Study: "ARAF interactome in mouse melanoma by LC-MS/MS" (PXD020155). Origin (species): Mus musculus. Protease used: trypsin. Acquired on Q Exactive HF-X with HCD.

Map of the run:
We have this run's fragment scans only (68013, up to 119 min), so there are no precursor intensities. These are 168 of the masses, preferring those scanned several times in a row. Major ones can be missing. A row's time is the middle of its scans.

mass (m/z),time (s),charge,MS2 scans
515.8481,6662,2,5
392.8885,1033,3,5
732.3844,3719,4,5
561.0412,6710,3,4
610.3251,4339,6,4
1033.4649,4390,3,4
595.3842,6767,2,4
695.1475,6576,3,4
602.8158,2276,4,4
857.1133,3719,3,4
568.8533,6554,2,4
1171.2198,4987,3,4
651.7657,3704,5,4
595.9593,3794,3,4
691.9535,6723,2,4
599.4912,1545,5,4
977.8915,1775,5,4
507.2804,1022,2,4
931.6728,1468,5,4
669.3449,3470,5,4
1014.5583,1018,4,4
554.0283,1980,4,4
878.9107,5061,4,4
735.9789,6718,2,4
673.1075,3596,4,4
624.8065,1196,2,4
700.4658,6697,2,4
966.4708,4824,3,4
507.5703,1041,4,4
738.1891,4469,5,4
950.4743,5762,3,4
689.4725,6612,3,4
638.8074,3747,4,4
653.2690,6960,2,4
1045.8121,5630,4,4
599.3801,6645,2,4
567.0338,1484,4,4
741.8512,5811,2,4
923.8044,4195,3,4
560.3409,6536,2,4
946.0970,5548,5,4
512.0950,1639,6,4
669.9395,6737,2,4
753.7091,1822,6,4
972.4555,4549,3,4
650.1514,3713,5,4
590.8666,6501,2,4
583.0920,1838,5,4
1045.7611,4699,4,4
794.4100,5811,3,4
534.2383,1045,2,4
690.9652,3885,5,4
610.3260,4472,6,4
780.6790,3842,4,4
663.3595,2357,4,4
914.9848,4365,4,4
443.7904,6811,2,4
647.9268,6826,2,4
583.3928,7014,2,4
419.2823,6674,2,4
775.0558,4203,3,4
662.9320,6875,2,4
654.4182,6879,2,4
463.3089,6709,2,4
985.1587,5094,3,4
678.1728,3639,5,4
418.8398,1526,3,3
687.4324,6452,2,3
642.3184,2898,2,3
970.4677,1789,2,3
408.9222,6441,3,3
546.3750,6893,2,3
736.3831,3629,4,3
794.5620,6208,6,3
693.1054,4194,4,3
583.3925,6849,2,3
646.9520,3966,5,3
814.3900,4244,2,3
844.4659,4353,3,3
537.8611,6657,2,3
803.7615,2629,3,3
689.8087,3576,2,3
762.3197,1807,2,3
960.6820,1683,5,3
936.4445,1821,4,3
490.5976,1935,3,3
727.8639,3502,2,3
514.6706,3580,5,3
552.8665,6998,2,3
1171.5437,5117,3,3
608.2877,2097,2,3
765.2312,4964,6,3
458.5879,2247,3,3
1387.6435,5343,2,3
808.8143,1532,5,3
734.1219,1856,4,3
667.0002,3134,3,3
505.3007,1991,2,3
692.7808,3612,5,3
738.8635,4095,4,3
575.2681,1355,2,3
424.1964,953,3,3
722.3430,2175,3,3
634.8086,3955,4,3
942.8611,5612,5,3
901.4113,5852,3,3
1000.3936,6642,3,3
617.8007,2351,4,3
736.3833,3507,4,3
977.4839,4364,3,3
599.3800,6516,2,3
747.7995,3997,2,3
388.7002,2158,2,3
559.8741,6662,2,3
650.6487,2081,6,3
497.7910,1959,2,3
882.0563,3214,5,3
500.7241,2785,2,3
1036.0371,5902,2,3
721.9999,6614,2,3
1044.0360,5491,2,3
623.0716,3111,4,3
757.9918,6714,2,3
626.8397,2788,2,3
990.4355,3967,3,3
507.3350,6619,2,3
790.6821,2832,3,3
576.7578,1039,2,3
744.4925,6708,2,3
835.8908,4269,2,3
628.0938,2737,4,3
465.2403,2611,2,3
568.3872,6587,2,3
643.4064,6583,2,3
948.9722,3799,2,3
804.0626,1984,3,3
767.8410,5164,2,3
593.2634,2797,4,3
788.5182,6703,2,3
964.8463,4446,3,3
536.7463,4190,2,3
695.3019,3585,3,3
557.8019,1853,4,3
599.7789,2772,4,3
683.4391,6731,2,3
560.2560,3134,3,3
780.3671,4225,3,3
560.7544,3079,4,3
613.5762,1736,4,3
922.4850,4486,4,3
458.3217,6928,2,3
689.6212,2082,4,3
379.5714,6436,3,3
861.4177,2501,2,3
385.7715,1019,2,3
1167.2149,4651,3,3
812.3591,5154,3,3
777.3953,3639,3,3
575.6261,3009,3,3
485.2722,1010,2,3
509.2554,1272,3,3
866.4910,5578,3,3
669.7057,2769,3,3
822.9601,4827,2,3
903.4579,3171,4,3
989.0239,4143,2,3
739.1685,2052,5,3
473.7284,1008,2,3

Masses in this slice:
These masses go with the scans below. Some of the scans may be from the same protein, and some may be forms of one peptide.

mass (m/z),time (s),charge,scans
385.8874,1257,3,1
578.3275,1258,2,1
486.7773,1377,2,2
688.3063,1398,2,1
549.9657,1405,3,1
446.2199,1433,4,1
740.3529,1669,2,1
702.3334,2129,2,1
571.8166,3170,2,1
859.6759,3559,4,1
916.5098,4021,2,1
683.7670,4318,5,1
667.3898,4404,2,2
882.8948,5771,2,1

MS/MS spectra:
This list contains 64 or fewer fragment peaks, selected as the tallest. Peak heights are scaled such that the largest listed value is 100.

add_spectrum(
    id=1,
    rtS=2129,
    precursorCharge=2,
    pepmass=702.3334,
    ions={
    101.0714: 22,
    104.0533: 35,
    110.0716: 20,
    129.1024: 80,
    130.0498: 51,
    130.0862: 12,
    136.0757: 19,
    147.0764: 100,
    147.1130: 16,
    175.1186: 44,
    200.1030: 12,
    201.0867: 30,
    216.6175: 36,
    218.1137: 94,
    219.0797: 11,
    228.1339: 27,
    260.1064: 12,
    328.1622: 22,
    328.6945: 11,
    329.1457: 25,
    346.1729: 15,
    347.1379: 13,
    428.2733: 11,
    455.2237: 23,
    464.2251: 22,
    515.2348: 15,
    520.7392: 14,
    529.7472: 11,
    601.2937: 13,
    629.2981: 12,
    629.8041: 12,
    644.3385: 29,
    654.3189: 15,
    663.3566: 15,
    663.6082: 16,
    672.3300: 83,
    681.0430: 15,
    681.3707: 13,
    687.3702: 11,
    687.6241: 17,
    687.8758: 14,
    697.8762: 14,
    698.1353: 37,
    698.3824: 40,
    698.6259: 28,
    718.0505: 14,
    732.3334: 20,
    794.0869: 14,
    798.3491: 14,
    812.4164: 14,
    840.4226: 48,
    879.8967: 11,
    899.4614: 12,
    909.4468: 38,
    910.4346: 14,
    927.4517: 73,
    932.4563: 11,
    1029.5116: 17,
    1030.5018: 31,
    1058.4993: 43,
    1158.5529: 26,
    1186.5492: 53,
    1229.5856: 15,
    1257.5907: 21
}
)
Peak identities:
y1 147.0764
y2 218.1137
y3 346.1729
y7 732.3334
b5 601.2937
b6 672.3300
b8 840.4226
b9 927.4517
b9 2+ 464.2251
b10 1058.4993
b10 2+ 529.7472
b11 1186.5492
b12 1257.5907
b12 2+ 629.2981
y1-NH3 130.0498
y2-H2O 200.1030
y2-NH3 201.0867
y3-H2O 328.1622
y3-NH3 329.1457
b6-H2O 654.3189
b9-H2O 909.4468
b9-NH3 910.4346
b9-H2O 2+ 455.2237
b10-H2O 2+ 520.7392
a6 644.3385
a9 899.4614
a10 1030.5018
a11 1158.5529
a12 1229.5856
internal-SM 219.0797
internal-MQ 260.1064
internal-SMQ 347.1379
imm Q 101.0714
imm M 104.0533
b12 2+ isotope 629.8041
Peptide: ELRDSAPASMQAQ
Confidence: 98%
Competing matches: nothing close
From: Large ribosomal subunit protein mL43 (Mrpl43, Q5RL20)

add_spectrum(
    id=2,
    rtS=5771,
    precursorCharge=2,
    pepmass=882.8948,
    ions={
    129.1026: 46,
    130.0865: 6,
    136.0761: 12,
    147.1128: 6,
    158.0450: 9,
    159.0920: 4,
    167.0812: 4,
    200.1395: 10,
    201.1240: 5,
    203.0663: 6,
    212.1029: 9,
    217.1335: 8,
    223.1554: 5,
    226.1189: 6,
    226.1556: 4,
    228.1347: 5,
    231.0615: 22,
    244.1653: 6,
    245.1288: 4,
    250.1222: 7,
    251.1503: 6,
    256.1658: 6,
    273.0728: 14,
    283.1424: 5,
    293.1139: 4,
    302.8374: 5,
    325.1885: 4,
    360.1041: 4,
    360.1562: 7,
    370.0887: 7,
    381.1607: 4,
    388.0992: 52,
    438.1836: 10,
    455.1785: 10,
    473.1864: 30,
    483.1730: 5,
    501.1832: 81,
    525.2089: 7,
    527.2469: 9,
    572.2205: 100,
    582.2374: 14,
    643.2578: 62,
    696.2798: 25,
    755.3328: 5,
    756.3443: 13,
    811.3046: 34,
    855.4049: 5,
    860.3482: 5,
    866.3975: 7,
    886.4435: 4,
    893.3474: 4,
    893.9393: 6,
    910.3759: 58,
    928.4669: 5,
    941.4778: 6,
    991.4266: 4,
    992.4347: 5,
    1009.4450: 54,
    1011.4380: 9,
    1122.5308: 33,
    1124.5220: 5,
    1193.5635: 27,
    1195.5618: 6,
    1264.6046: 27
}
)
Peak identities: no ion series assigned
Peptide: not identified

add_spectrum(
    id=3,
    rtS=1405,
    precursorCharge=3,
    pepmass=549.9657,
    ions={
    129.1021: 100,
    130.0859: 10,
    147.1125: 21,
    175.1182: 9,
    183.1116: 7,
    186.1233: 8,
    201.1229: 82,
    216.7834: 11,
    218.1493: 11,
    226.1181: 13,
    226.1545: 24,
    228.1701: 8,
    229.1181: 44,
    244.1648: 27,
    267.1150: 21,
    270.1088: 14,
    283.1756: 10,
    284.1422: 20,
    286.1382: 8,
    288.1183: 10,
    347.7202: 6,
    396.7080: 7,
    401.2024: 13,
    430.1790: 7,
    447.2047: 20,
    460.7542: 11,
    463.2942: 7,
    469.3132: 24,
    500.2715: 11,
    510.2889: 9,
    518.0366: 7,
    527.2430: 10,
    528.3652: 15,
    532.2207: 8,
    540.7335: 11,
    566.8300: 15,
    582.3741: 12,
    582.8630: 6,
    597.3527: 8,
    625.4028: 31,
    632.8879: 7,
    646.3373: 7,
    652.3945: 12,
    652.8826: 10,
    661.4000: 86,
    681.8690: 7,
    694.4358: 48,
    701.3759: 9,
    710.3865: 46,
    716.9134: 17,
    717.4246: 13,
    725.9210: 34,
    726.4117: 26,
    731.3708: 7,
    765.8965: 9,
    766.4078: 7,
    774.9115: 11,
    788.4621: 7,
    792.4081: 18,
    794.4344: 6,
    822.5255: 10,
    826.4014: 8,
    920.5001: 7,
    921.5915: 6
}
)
Peak identities:
y1 147.1125
y4 528.3652
y6 792.4081
y6 2+ 396.7080
y7 920.5001
y7 2+ 460.7542
y8 2+ 510.2889
y9 2+ 566.8300
y11 2+ 681.8690
y12 2+ 710.3865
y13 2+ 774.9115
b2 229.1181
b3 286.1382
y1-H2O 129.1021
y1-NH3 130.0859
y6-H3PO4 694.4358
y6-H3PO4 2+ 347.7202
y7-H3PO4 822.5255
y8-H3PO4 921.5915
y11-H3PO4 2+ 632.8879
y12-H3PO4 2+ 661.4000
y12-H2O 2+ 701.3759
y13-H3PO4 2+ 725.9210
y13-H2O 2+ 765.8965
a2 201.1229
internal-KP 226.1545
internal-VK 228.1701
internal-EGT-H2O 270.1088
internal-EGT 288.1183
internal-GTEI 401.2024
Peptide: VEGTEIVKPS(+79.97)PKRK
Confidence: 98%
Competing matches: nothing close
From: E3 ubiquitin-protein ligase RBBP6 (Rbbp6, P97868)

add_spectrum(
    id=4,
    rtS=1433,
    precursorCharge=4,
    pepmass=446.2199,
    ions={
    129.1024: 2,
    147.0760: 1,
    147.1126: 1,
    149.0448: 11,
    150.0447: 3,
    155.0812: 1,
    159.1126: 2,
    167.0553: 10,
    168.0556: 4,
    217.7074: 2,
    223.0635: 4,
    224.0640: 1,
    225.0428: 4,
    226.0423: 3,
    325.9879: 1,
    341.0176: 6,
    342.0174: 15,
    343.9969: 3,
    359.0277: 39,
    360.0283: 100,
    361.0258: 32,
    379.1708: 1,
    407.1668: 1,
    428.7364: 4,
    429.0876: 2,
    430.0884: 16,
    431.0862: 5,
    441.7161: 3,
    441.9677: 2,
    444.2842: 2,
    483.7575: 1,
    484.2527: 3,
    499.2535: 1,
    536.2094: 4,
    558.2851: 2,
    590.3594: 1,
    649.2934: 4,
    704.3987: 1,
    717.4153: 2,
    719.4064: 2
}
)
Peak identities:
y1 147.1126
y5 590.3594
y6 719.4064
y7 2+ 428.7364
y9 2+ 558.2851
y1-H2O 129.1024
y8-H2O 2+ 483.7575
y8-NH3 2+ 484.2527
b4-H2O 407.1668
b5-H2O 536.2094
b6-H2O 649.2934
precursor-H2O 4+ 441.7161
precursor-NH3 4+ 441.9677
Peptide: EASHELMQHELRSSK
Confidence: 90%
Competing matches: nothing close
From: E3 ubiquitin-protein ligase RBBP6 (Rbbp6, P97868)

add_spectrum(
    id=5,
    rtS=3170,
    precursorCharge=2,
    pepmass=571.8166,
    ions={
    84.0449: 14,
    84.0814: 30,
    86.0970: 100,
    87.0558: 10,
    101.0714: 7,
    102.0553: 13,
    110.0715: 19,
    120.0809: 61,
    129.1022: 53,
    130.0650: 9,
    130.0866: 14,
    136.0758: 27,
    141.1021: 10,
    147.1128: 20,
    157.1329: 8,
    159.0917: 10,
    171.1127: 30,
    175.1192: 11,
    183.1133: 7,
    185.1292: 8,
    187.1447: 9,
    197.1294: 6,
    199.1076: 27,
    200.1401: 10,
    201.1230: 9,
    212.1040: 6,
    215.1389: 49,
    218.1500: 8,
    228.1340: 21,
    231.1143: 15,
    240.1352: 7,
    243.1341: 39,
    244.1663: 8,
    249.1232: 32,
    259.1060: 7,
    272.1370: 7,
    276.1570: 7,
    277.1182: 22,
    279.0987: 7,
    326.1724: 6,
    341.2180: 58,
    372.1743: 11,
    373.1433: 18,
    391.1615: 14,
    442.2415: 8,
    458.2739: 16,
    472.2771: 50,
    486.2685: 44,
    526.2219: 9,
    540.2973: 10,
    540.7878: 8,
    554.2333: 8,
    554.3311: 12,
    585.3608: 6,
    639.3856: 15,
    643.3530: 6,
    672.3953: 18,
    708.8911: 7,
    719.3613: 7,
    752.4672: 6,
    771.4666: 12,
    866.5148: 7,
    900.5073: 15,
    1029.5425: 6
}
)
Peak identities:
y1 147.1128
y2 276.1570
y4 472.2771
y5 585.3608
y6 672.3953
y7 771.4666
y8 900.5073
y9 1029.5425
b2 243.1341
b3 372.1743
y1-H2O 129.1022
y1-NH3 130.0866
y8-NH3 2+ 442.2415
a2 215.1389
internal-PVE 326.1724
imm E-H2O 84.0449
imm K-NH3 84.0814
imm L/I 86.0970
imm E 102.0553
Peptide: IEEVSLPVEK
Confidence: 99%
Competing matches: nothing close
From: Protein arginine N-methyltransferase 3 (Prmt3, Q922H1)

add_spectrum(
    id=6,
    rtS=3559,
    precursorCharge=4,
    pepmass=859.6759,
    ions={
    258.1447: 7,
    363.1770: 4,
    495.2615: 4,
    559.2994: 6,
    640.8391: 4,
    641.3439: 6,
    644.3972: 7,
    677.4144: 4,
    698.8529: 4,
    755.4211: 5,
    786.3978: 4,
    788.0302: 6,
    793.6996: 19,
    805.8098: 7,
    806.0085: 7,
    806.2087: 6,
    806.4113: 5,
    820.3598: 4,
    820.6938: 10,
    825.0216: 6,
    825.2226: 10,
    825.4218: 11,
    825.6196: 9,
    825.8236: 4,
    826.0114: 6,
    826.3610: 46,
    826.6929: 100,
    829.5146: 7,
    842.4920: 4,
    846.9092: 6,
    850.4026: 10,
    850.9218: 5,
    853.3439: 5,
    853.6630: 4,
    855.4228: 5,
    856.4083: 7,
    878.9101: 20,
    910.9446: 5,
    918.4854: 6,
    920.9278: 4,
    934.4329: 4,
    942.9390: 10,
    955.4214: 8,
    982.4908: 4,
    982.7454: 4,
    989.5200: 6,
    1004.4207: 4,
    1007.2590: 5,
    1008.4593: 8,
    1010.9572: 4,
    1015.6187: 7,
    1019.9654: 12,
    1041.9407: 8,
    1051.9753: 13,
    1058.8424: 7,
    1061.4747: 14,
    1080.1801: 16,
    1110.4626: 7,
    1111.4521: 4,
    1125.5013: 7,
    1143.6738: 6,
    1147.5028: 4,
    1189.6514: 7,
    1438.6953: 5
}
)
Peak identities:
y6 644.3972
y8 829.5146
y10 1015.6187
y11 1143.6738
y13 2+ 677.4144
y16 2+ 842.4920
b17 2+ 1041.9407
precursor-NH3 4+ 855.4228
Peptide: WDKDDFESEEEDVKTTQPIQSVGKPSSIIK
Confidence: 60%
Competing matches: nothing close
From: E3 ubiquitin-protein ligase RBBP6 (Rbbp6, P97868), if the peptide is right

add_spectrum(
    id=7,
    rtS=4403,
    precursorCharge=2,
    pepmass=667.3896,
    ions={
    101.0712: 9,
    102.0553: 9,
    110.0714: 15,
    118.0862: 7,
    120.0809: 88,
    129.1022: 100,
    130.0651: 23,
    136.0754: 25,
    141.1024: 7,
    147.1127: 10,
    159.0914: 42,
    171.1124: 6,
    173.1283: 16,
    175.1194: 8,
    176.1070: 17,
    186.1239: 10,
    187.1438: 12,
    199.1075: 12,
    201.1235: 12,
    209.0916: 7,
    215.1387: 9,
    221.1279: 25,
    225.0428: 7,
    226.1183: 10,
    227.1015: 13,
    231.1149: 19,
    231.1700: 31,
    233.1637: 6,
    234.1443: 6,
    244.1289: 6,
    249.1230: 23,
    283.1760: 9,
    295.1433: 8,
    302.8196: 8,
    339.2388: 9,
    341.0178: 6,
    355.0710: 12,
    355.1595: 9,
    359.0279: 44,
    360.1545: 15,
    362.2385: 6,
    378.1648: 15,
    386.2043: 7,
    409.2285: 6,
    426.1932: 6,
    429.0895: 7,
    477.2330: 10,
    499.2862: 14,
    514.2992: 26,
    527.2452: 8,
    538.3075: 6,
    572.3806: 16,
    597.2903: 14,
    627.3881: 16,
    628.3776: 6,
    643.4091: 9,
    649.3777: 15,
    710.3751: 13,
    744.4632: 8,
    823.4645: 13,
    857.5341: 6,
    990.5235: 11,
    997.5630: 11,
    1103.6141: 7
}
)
Peak identities:
y1 118.0862
y2 231.1700
y7 744.4632
b2 249.1230
b3 378.1648
b4 477.2330
b9 990.5235
b10 1103.6141
b2-H2O 231.1149
b3-H2O 360.1545
a2 221.1279
internal-TNGL 386.2043
imm E 102.0553
imm F 120.0809
Peptide: FTEVLKTNGLLV
Confidence: 99%
Competing matches: nothing close
From: Large ribosomal subunit protein uL13 (Rpl13a, P19253)

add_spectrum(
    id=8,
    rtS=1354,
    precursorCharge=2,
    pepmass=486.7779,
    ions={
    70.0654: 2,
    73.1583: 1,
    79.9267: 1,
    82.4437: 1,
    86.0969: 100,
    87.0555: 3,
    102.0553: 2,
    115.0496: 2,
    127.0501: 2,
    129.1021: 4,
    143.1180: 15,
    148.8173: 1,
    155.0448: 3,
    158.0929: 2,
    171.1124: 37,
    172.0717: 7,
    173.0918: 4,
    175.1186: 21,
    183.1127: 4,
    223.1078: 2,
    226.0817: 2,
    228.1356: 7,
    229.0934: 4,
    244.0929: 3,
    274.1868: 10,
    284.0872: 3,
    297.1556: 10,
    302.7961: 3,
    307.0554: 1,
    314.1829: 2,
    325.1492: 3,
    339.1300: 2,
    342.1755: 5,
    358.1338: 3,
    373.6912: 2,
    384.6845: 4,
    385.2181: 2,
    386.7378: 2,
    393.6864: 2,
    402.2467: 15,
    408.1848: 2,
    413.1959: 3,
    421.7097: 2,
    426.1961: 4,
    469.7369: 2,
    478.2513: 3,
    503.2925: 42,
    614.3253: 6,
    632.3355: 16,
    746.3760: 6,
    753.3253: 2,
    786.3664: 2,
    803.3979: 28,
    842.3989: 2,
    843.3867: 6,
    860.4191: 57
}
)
Peak identities:
y1 175.1186
y3 402.2467
y4 503.2925
y5 632.3355
b2 228.1356
y1-NH3 158.0929
y3-NH3 385.2181
y5-H2O 614.3253
a1 87.0555
imm L/I 86.0969
imm E 102.0553
Peptide: NLLETNLR
Confidence: 85%
Competing matches: nothing close
From: Dynein, axonemal, heavy chain 14 (Dnah14, A0A571BGC3)

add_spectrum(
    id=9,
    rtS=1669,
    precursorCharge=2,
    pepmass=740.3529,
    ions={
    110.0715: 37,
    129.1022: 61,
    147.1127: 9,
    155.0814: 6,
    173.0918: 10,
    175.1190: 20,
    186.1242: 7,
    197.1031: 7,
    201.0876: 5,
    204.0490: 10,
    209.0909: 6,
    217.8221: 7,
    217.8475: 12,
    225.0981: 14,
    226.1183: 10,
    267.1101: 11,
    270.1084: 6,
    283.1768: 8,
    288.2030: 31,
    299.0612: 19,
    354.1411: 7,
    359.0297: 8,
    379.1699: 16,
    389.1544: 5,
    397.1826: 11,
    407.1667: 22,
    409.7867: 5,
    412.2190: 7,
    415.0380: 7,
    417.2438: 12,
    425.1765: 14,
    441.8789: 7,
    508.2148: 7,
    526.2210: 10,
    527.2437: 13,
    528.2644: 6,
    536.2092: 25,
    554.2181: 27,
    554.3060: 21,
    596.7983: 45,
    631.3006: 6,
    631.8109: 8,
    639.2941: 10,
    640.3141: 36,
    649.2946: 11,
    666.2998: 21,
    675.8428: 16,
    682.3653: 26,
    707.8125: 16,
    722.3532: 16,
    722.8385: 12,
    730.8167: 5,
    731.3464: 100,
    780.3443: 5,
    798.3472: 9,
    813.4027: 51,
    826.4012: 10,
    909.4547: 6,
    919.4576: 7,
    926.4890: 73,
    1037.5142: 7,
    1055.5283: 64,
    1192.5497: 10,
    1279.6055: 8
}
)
Peak identities:
y1 175.1190
y2 288.2030
y3 417.2438
y4 554.3060
y5 682.3653
y6 813.4027
y7 926.4890
y8 1055.5283
y8 2+ 528.2644
y9 2+ 596.7983
y10 1279.6055
y10 2+ 640.3141
y11 2+ 675.8428
b2 201.0876
b4 425.1765
b5 554.2181
b7 798.3472
y7-NH3 909.4547
y8-H2O 1037.5142
y10-H2O 2+ 631.3006
y10-NH3 2+ 631.8109
b3-H2O 270.1084
b4-H2O 407.1667
b5-H2O 536.2092
b6-H2O 649.2946
b7-H2O 780.3443
a2 173.0918
a4 397.1826
precursor-H2O 2+ 731.3464
internal-SH-CO 197.1031
internal-SH 225.0981
internal-HE 267.1101
internal-SHE 354.1411
imm H 110.0715
Peptide: EASHELMQHELR
Confidence: 99%
Competing matches: nothing close
From: E3 ubiquitin-protein ligase RBBP6 (Rbbp6, P97868)

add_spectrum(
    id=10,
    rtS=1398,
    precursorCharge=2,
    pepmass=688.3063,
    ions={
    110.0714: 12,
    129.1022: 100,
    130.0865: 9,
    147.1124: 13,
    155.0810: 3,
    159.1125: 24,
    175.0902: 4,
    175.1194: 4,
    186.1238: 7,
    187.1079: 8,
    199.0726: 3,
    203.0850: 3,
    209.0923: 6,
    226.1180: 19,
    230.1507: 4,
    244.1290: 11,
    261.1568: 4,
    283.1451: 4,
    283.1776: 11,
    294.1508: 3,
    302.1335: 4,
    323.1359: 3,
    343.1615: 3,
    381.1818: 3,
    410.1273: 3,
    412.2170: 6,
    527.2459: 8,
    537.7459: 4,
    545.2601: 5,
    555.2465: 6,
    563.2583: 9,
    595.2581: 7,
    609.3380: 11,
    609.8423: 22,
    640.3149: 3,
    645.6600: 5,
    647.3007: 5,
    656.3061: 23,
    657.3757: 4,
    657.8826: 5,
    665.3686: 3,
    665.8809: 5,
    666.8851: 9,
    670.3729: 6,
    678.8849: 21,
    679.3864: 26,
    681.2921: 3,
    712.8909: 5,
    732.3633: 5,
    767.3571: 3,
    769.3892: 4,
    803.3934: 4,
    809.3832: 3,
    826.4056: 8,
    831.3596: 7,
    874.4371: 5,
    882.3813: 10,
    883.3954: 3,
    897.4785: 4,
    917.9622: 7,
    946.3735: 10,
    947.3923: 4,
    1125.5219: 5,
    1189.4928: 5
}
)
Peak identities:
y1 147.1124
y2 294.1508
y3 381.1818
y5 555.2465
y7 831.3596
y8 946.3735
y9 2+ 537.7459
y10 1189.4928
y10 2+ 595.2581
b2 187.1079
b3 302.1335
b5 545.2601
y1-H2O 129.1022
y1-NH3 130.0865
y2-CH4SO 230.1507
y7-CH4SO 767.3571
y8-CH4SO 882.3813
y10-CH4SO 2+ 563.2583
b4-H2O 412.2170
b5-H2O 527.2459
a2 159.1125
precursor-CH4SO 2+ 656.3061
Peptide: SVDKDFESSSM(+15.99)K
Confidence: 99%
Competing matches: nothing close
From: E3 ubiquitin-protein ligase RBBP6 (Rbbp6, P97868)

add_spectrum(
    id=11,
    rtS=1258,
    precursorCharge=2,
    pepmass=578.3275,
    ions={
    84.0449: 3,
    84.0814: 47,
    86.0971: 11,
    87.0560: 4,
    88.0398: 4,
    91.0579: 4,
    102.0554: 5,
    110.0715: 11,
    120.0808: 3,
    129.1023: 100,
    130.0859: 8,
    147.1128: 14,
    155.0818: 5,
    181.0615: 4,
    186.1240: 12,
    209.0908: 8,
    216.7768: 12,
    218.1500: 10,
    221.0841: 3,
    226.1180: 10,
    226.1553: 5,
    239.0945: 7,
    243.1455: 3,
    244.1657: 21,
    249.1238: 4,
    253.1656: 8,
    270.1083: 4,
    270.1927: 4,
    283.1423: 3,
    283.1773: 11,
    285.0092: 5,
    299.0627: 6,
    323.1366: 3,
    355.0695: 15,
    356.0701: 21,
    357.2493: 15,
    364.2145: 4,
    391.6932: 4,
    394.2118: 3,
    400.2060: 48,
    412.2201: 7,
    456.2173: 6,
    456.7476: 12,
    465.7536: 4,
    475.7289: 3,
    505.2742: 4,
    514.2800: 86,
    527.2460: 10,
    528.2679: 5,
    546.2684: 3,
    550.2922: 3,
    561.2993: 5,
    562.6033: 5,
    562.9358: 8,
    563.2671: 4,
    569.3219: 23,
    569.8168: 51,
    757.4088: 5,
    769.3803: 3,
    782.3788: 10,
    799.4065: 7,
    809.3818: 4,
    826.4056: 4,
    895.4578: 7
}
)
Peak identities:
y1 147.1128
y2 244.1657
y3 357.2493
b2 270.1927
b6 799.4065
b6 2+ 400.2060
b7 2+ 456.7476
b8 2+ 505.2742
y1-H2O 129.1023
y1-NH3 130.0859
y2-H2O 226.1553
b2-NH3 253.1656
b6-NH3 782.3788
b6-NH3 2+ 391.6932
b7-NH3 895.4578
precursor-H2O 2+ 569.3219
precursor-NH3 2+ 569.8168
imm E-H2O 84.0449
imm K-NH3 84.0814
imm L/I 86.0971
imm D 88.0398
imm E 102.0554
Peptide: LREERDLPK
Confidence: 99%
Competing matches: nothing close
From: E3 ubiquitin-protein ligase RBBP6 (Rbbp6, P97868)

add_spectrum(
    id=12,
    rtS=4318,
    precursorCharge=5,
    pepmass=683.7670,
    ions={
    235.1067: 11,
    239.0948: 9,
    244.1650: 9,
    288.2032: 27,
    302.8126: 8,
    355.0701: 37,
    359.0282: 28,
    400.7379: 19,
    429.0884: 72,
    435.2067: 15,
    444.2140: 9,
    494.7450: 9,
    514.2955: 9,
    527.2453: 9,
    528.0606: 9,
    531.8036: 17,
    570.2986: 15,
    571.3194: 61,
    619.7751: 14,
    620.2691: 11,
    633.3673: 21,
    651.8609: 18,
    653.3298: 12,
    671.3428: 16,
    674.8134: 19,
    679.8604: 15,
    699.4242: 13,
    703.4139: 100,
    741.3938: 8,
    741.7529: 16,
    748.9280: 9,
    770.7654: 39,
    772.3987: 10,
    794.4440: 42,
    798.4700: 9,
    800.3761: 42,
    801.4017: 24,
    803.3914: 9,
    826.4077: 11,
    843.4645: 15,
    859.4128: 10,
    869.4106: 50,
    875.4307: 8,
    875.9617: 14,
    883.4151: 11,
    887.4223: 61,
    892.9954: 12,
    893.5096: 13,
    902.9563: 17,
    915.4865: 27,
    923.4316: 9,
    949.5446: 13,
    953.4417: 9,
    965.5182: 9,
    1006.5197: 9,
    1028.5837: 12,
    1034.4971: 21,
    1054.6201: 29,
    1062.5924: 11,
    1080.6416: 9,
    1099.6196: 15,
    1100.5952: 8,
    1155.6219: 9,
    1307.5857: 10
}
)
Peak identities:
y2 288.2032
y4 514.2955
y5 571.3194
y6 699.4242
y7 2+ 400.7379
y8 915.4865
y9 1028.5837
y10 1099.6196
y16 2+ 892.9954
y17 2+ 949.5446
y17 3+ 633.3673
y19 2+ 1054.6201
y19 3+ 703.4139
y20 3+ 741.7529
y21 3+ 770.7654
y22 3+ 794.4440
y23 3+ 843.4645
b5 570.2986
b6 671.3428
b7 800.3761
b8 887.4223
b8 2+ 444.2140
b9 1034.4971
b12 1307.5857
b6-H2O 653.3298
b8-H2O 869.4106
b8-H2O 2+ 435.2067
a7 772.3987
internal-SF 235.1067
Peptide: NVREATESFASDPILYRPVAVALDTKGPEIR
Confidence: 99%
Competing matches: nothing close
From: Pyruvate kinase PKM (Pkm, P52480)

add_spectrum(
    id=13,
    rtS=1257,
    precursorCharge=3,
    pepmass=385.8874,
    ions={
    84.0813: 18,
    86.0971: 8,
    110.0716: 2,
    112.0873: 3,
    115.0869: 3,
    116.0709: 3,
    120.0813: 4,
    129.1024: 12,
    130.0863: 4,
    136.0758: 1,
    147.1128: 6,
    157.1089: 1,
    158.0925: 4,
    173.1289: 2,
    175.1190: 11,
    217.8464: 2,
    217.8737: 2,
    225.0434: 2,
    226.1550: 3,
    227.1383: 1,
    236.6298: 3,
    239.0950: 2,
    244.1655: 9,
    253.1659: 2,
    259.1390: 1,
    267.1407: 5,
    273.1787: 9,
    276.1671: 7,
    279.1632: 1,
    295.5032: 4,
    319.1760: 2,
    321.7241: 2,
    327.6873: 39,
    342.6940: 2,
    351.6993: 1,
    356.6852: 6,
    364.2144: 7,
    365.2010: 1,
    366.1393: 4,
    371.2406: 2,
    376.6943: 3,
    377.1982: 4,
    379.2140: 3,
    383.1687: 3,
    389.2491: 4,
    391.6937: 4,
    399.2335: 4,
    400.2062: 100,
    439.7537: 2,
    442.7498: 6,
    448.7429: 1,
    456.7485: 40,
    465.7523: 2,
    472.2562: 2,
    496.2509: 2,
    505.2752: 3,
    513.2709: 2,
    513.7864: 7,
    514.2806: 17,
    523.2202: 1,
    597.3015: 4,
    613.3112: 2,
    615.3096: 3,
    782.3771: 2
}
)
Same neutral mass as scan 11, in a different charge state and at about the same time. Shared peaks include scan 11's b6 2+, b7 2+, b8 2+, y1 and y2.
Peak identities:
y1 147.1128
y2 244.1655
y6 2+ 379.2140
b3 399.2335
b5 2+ 342.6940
b6 2+ 400.2062
b7 2+ 456.7485
b8 2+ 505.2752
y1-H2O 129.1024
y1-NH3 130.0863
y2-H2O 226.1550
y2-NH3 227.1383
y8-NH3 2+ 513.2709
b2-NH3 253.1659
b6-NH3 782.3771
b6-NH3 2+ 391.6937
a3 371.2406
imm K-NH3 84.0813
imm L/I 86.0971
imm R-NH3 112.0873
Peptide: LREERDLPK
Confidence: 98%
Competing matches: nothing close
From: E3 ubiquitin-protein ligase RBBP6 (Rbbp6, P97868)

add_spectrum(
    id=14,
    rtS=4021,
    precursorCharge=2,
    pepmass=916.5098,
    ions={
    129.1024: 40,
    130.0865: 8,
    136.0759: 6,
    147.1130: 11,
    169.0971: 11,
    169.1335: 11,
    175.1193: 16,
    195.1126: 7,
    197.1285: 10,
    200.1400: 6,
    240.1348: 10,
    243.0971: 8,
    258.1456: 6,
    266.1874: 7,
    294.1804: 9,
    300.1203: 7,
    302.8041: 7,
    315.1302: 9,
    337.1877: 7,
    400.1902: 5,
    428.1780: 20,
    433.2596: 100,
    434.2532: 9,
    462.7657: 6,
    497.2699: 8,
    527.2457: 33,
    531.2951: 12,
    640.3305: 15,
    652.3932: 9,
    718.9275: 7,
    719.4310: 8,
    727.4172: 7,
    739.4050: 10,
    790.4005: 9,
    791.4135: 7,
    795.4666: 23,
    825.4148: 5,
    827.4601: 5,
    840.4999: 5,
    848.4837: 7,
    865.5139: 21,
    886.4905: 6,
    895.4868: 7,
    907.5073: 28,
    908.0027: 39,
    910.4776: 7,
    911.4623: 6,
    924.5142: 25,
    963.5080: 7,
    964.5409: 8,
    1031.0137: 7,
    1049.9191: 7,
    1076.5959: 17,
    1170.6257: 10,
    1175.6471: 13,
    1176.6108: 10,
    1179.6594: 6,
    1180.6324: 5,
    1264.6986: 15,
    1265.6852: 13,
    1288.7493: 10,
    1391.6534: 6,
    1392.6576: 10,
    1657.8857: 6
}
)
Peak identities:
y1 175.1193
y6 652.3932
y8 865.5139
y8 2+ 433.2596
y15 2+ 795.4666
b2 243.0971
b3 300.1203
b4 428.1780
b5 527.2457
b6 640.3305
b7 739.4050
b11 1180.6324
y8-NH3 848.4837
y9-NH3 963.5080
y10-NH3 1076.5959
y12-NH3 1288.7493
precursor-H2O 2+ 907.5073
precursor-NH3 2+ 908.0027
internal-EGQ 315.1302
Peptide: (+42.01)-AEGQVLVLDGRGHLLGR
Confidence: 99%
Competing matches: nothing close
From: Large ribosomal subunit protein uL13 (Rpl13a, P19253)

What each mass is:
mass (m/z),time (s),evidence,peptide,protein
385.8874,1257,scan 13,LREERDLPK,Rbbp6
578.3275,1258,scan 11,LREERDLPK,Rbbp6
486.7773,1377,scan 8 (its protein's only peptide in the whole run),NLLETNLR,Dnah14 (rests on one peptide)
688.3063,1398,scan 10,SVDKDFESSSM(+15.99)K,Rbbp6
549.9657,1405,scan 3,VEGTEIVKPS(+79.97)PKRK,Rbbp6
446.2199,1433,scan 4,EASHELMQHELRSSK,Rbbp6
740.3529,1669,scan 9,EASHELMQHELR,Rbbp6
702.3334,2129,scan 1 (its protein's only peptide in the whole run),ELRDSAPASMQAQ,Mrpl43 (rests on one peptide)
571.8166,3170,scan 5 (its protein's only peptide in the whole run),IEEVSLPVEK,Prmt3 (rests on one peptide)
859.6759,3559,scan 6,WDKDDFESEEEDVKTTQPIQSVGKPSSIIK (uncertain),"Rbbp6, if the peptide is right"
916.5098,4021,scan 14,(+42.01)-AEGQVLVLDGRGHLLGR,Rpl13a
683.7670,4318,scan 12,NVREATESFASDPILYRPVAVALDTKGPEIR,Pkm
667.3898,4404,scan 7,FTEVLKTNGLLV,Rpl13a
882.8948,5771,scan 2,not assigned,-

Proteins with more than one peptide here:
- Scans 3, 4, 9, 10, 11 and 13: 5 peptides of E3 ubiquitin-protein ligase RBBP6 (Rbbp6, P97868). These scans cover residues 1155-1166, 1170-1183, 1380-1394 and 1516-1524 of its 1790 residues. Scan 6 may belong here too.
- Scans 7 and 14: 2 peptides of Large ribosomal subunit protein uL13 (Rpl13a, P19253). These scans cover residues 2-18 and 192-203 of its 203 residues.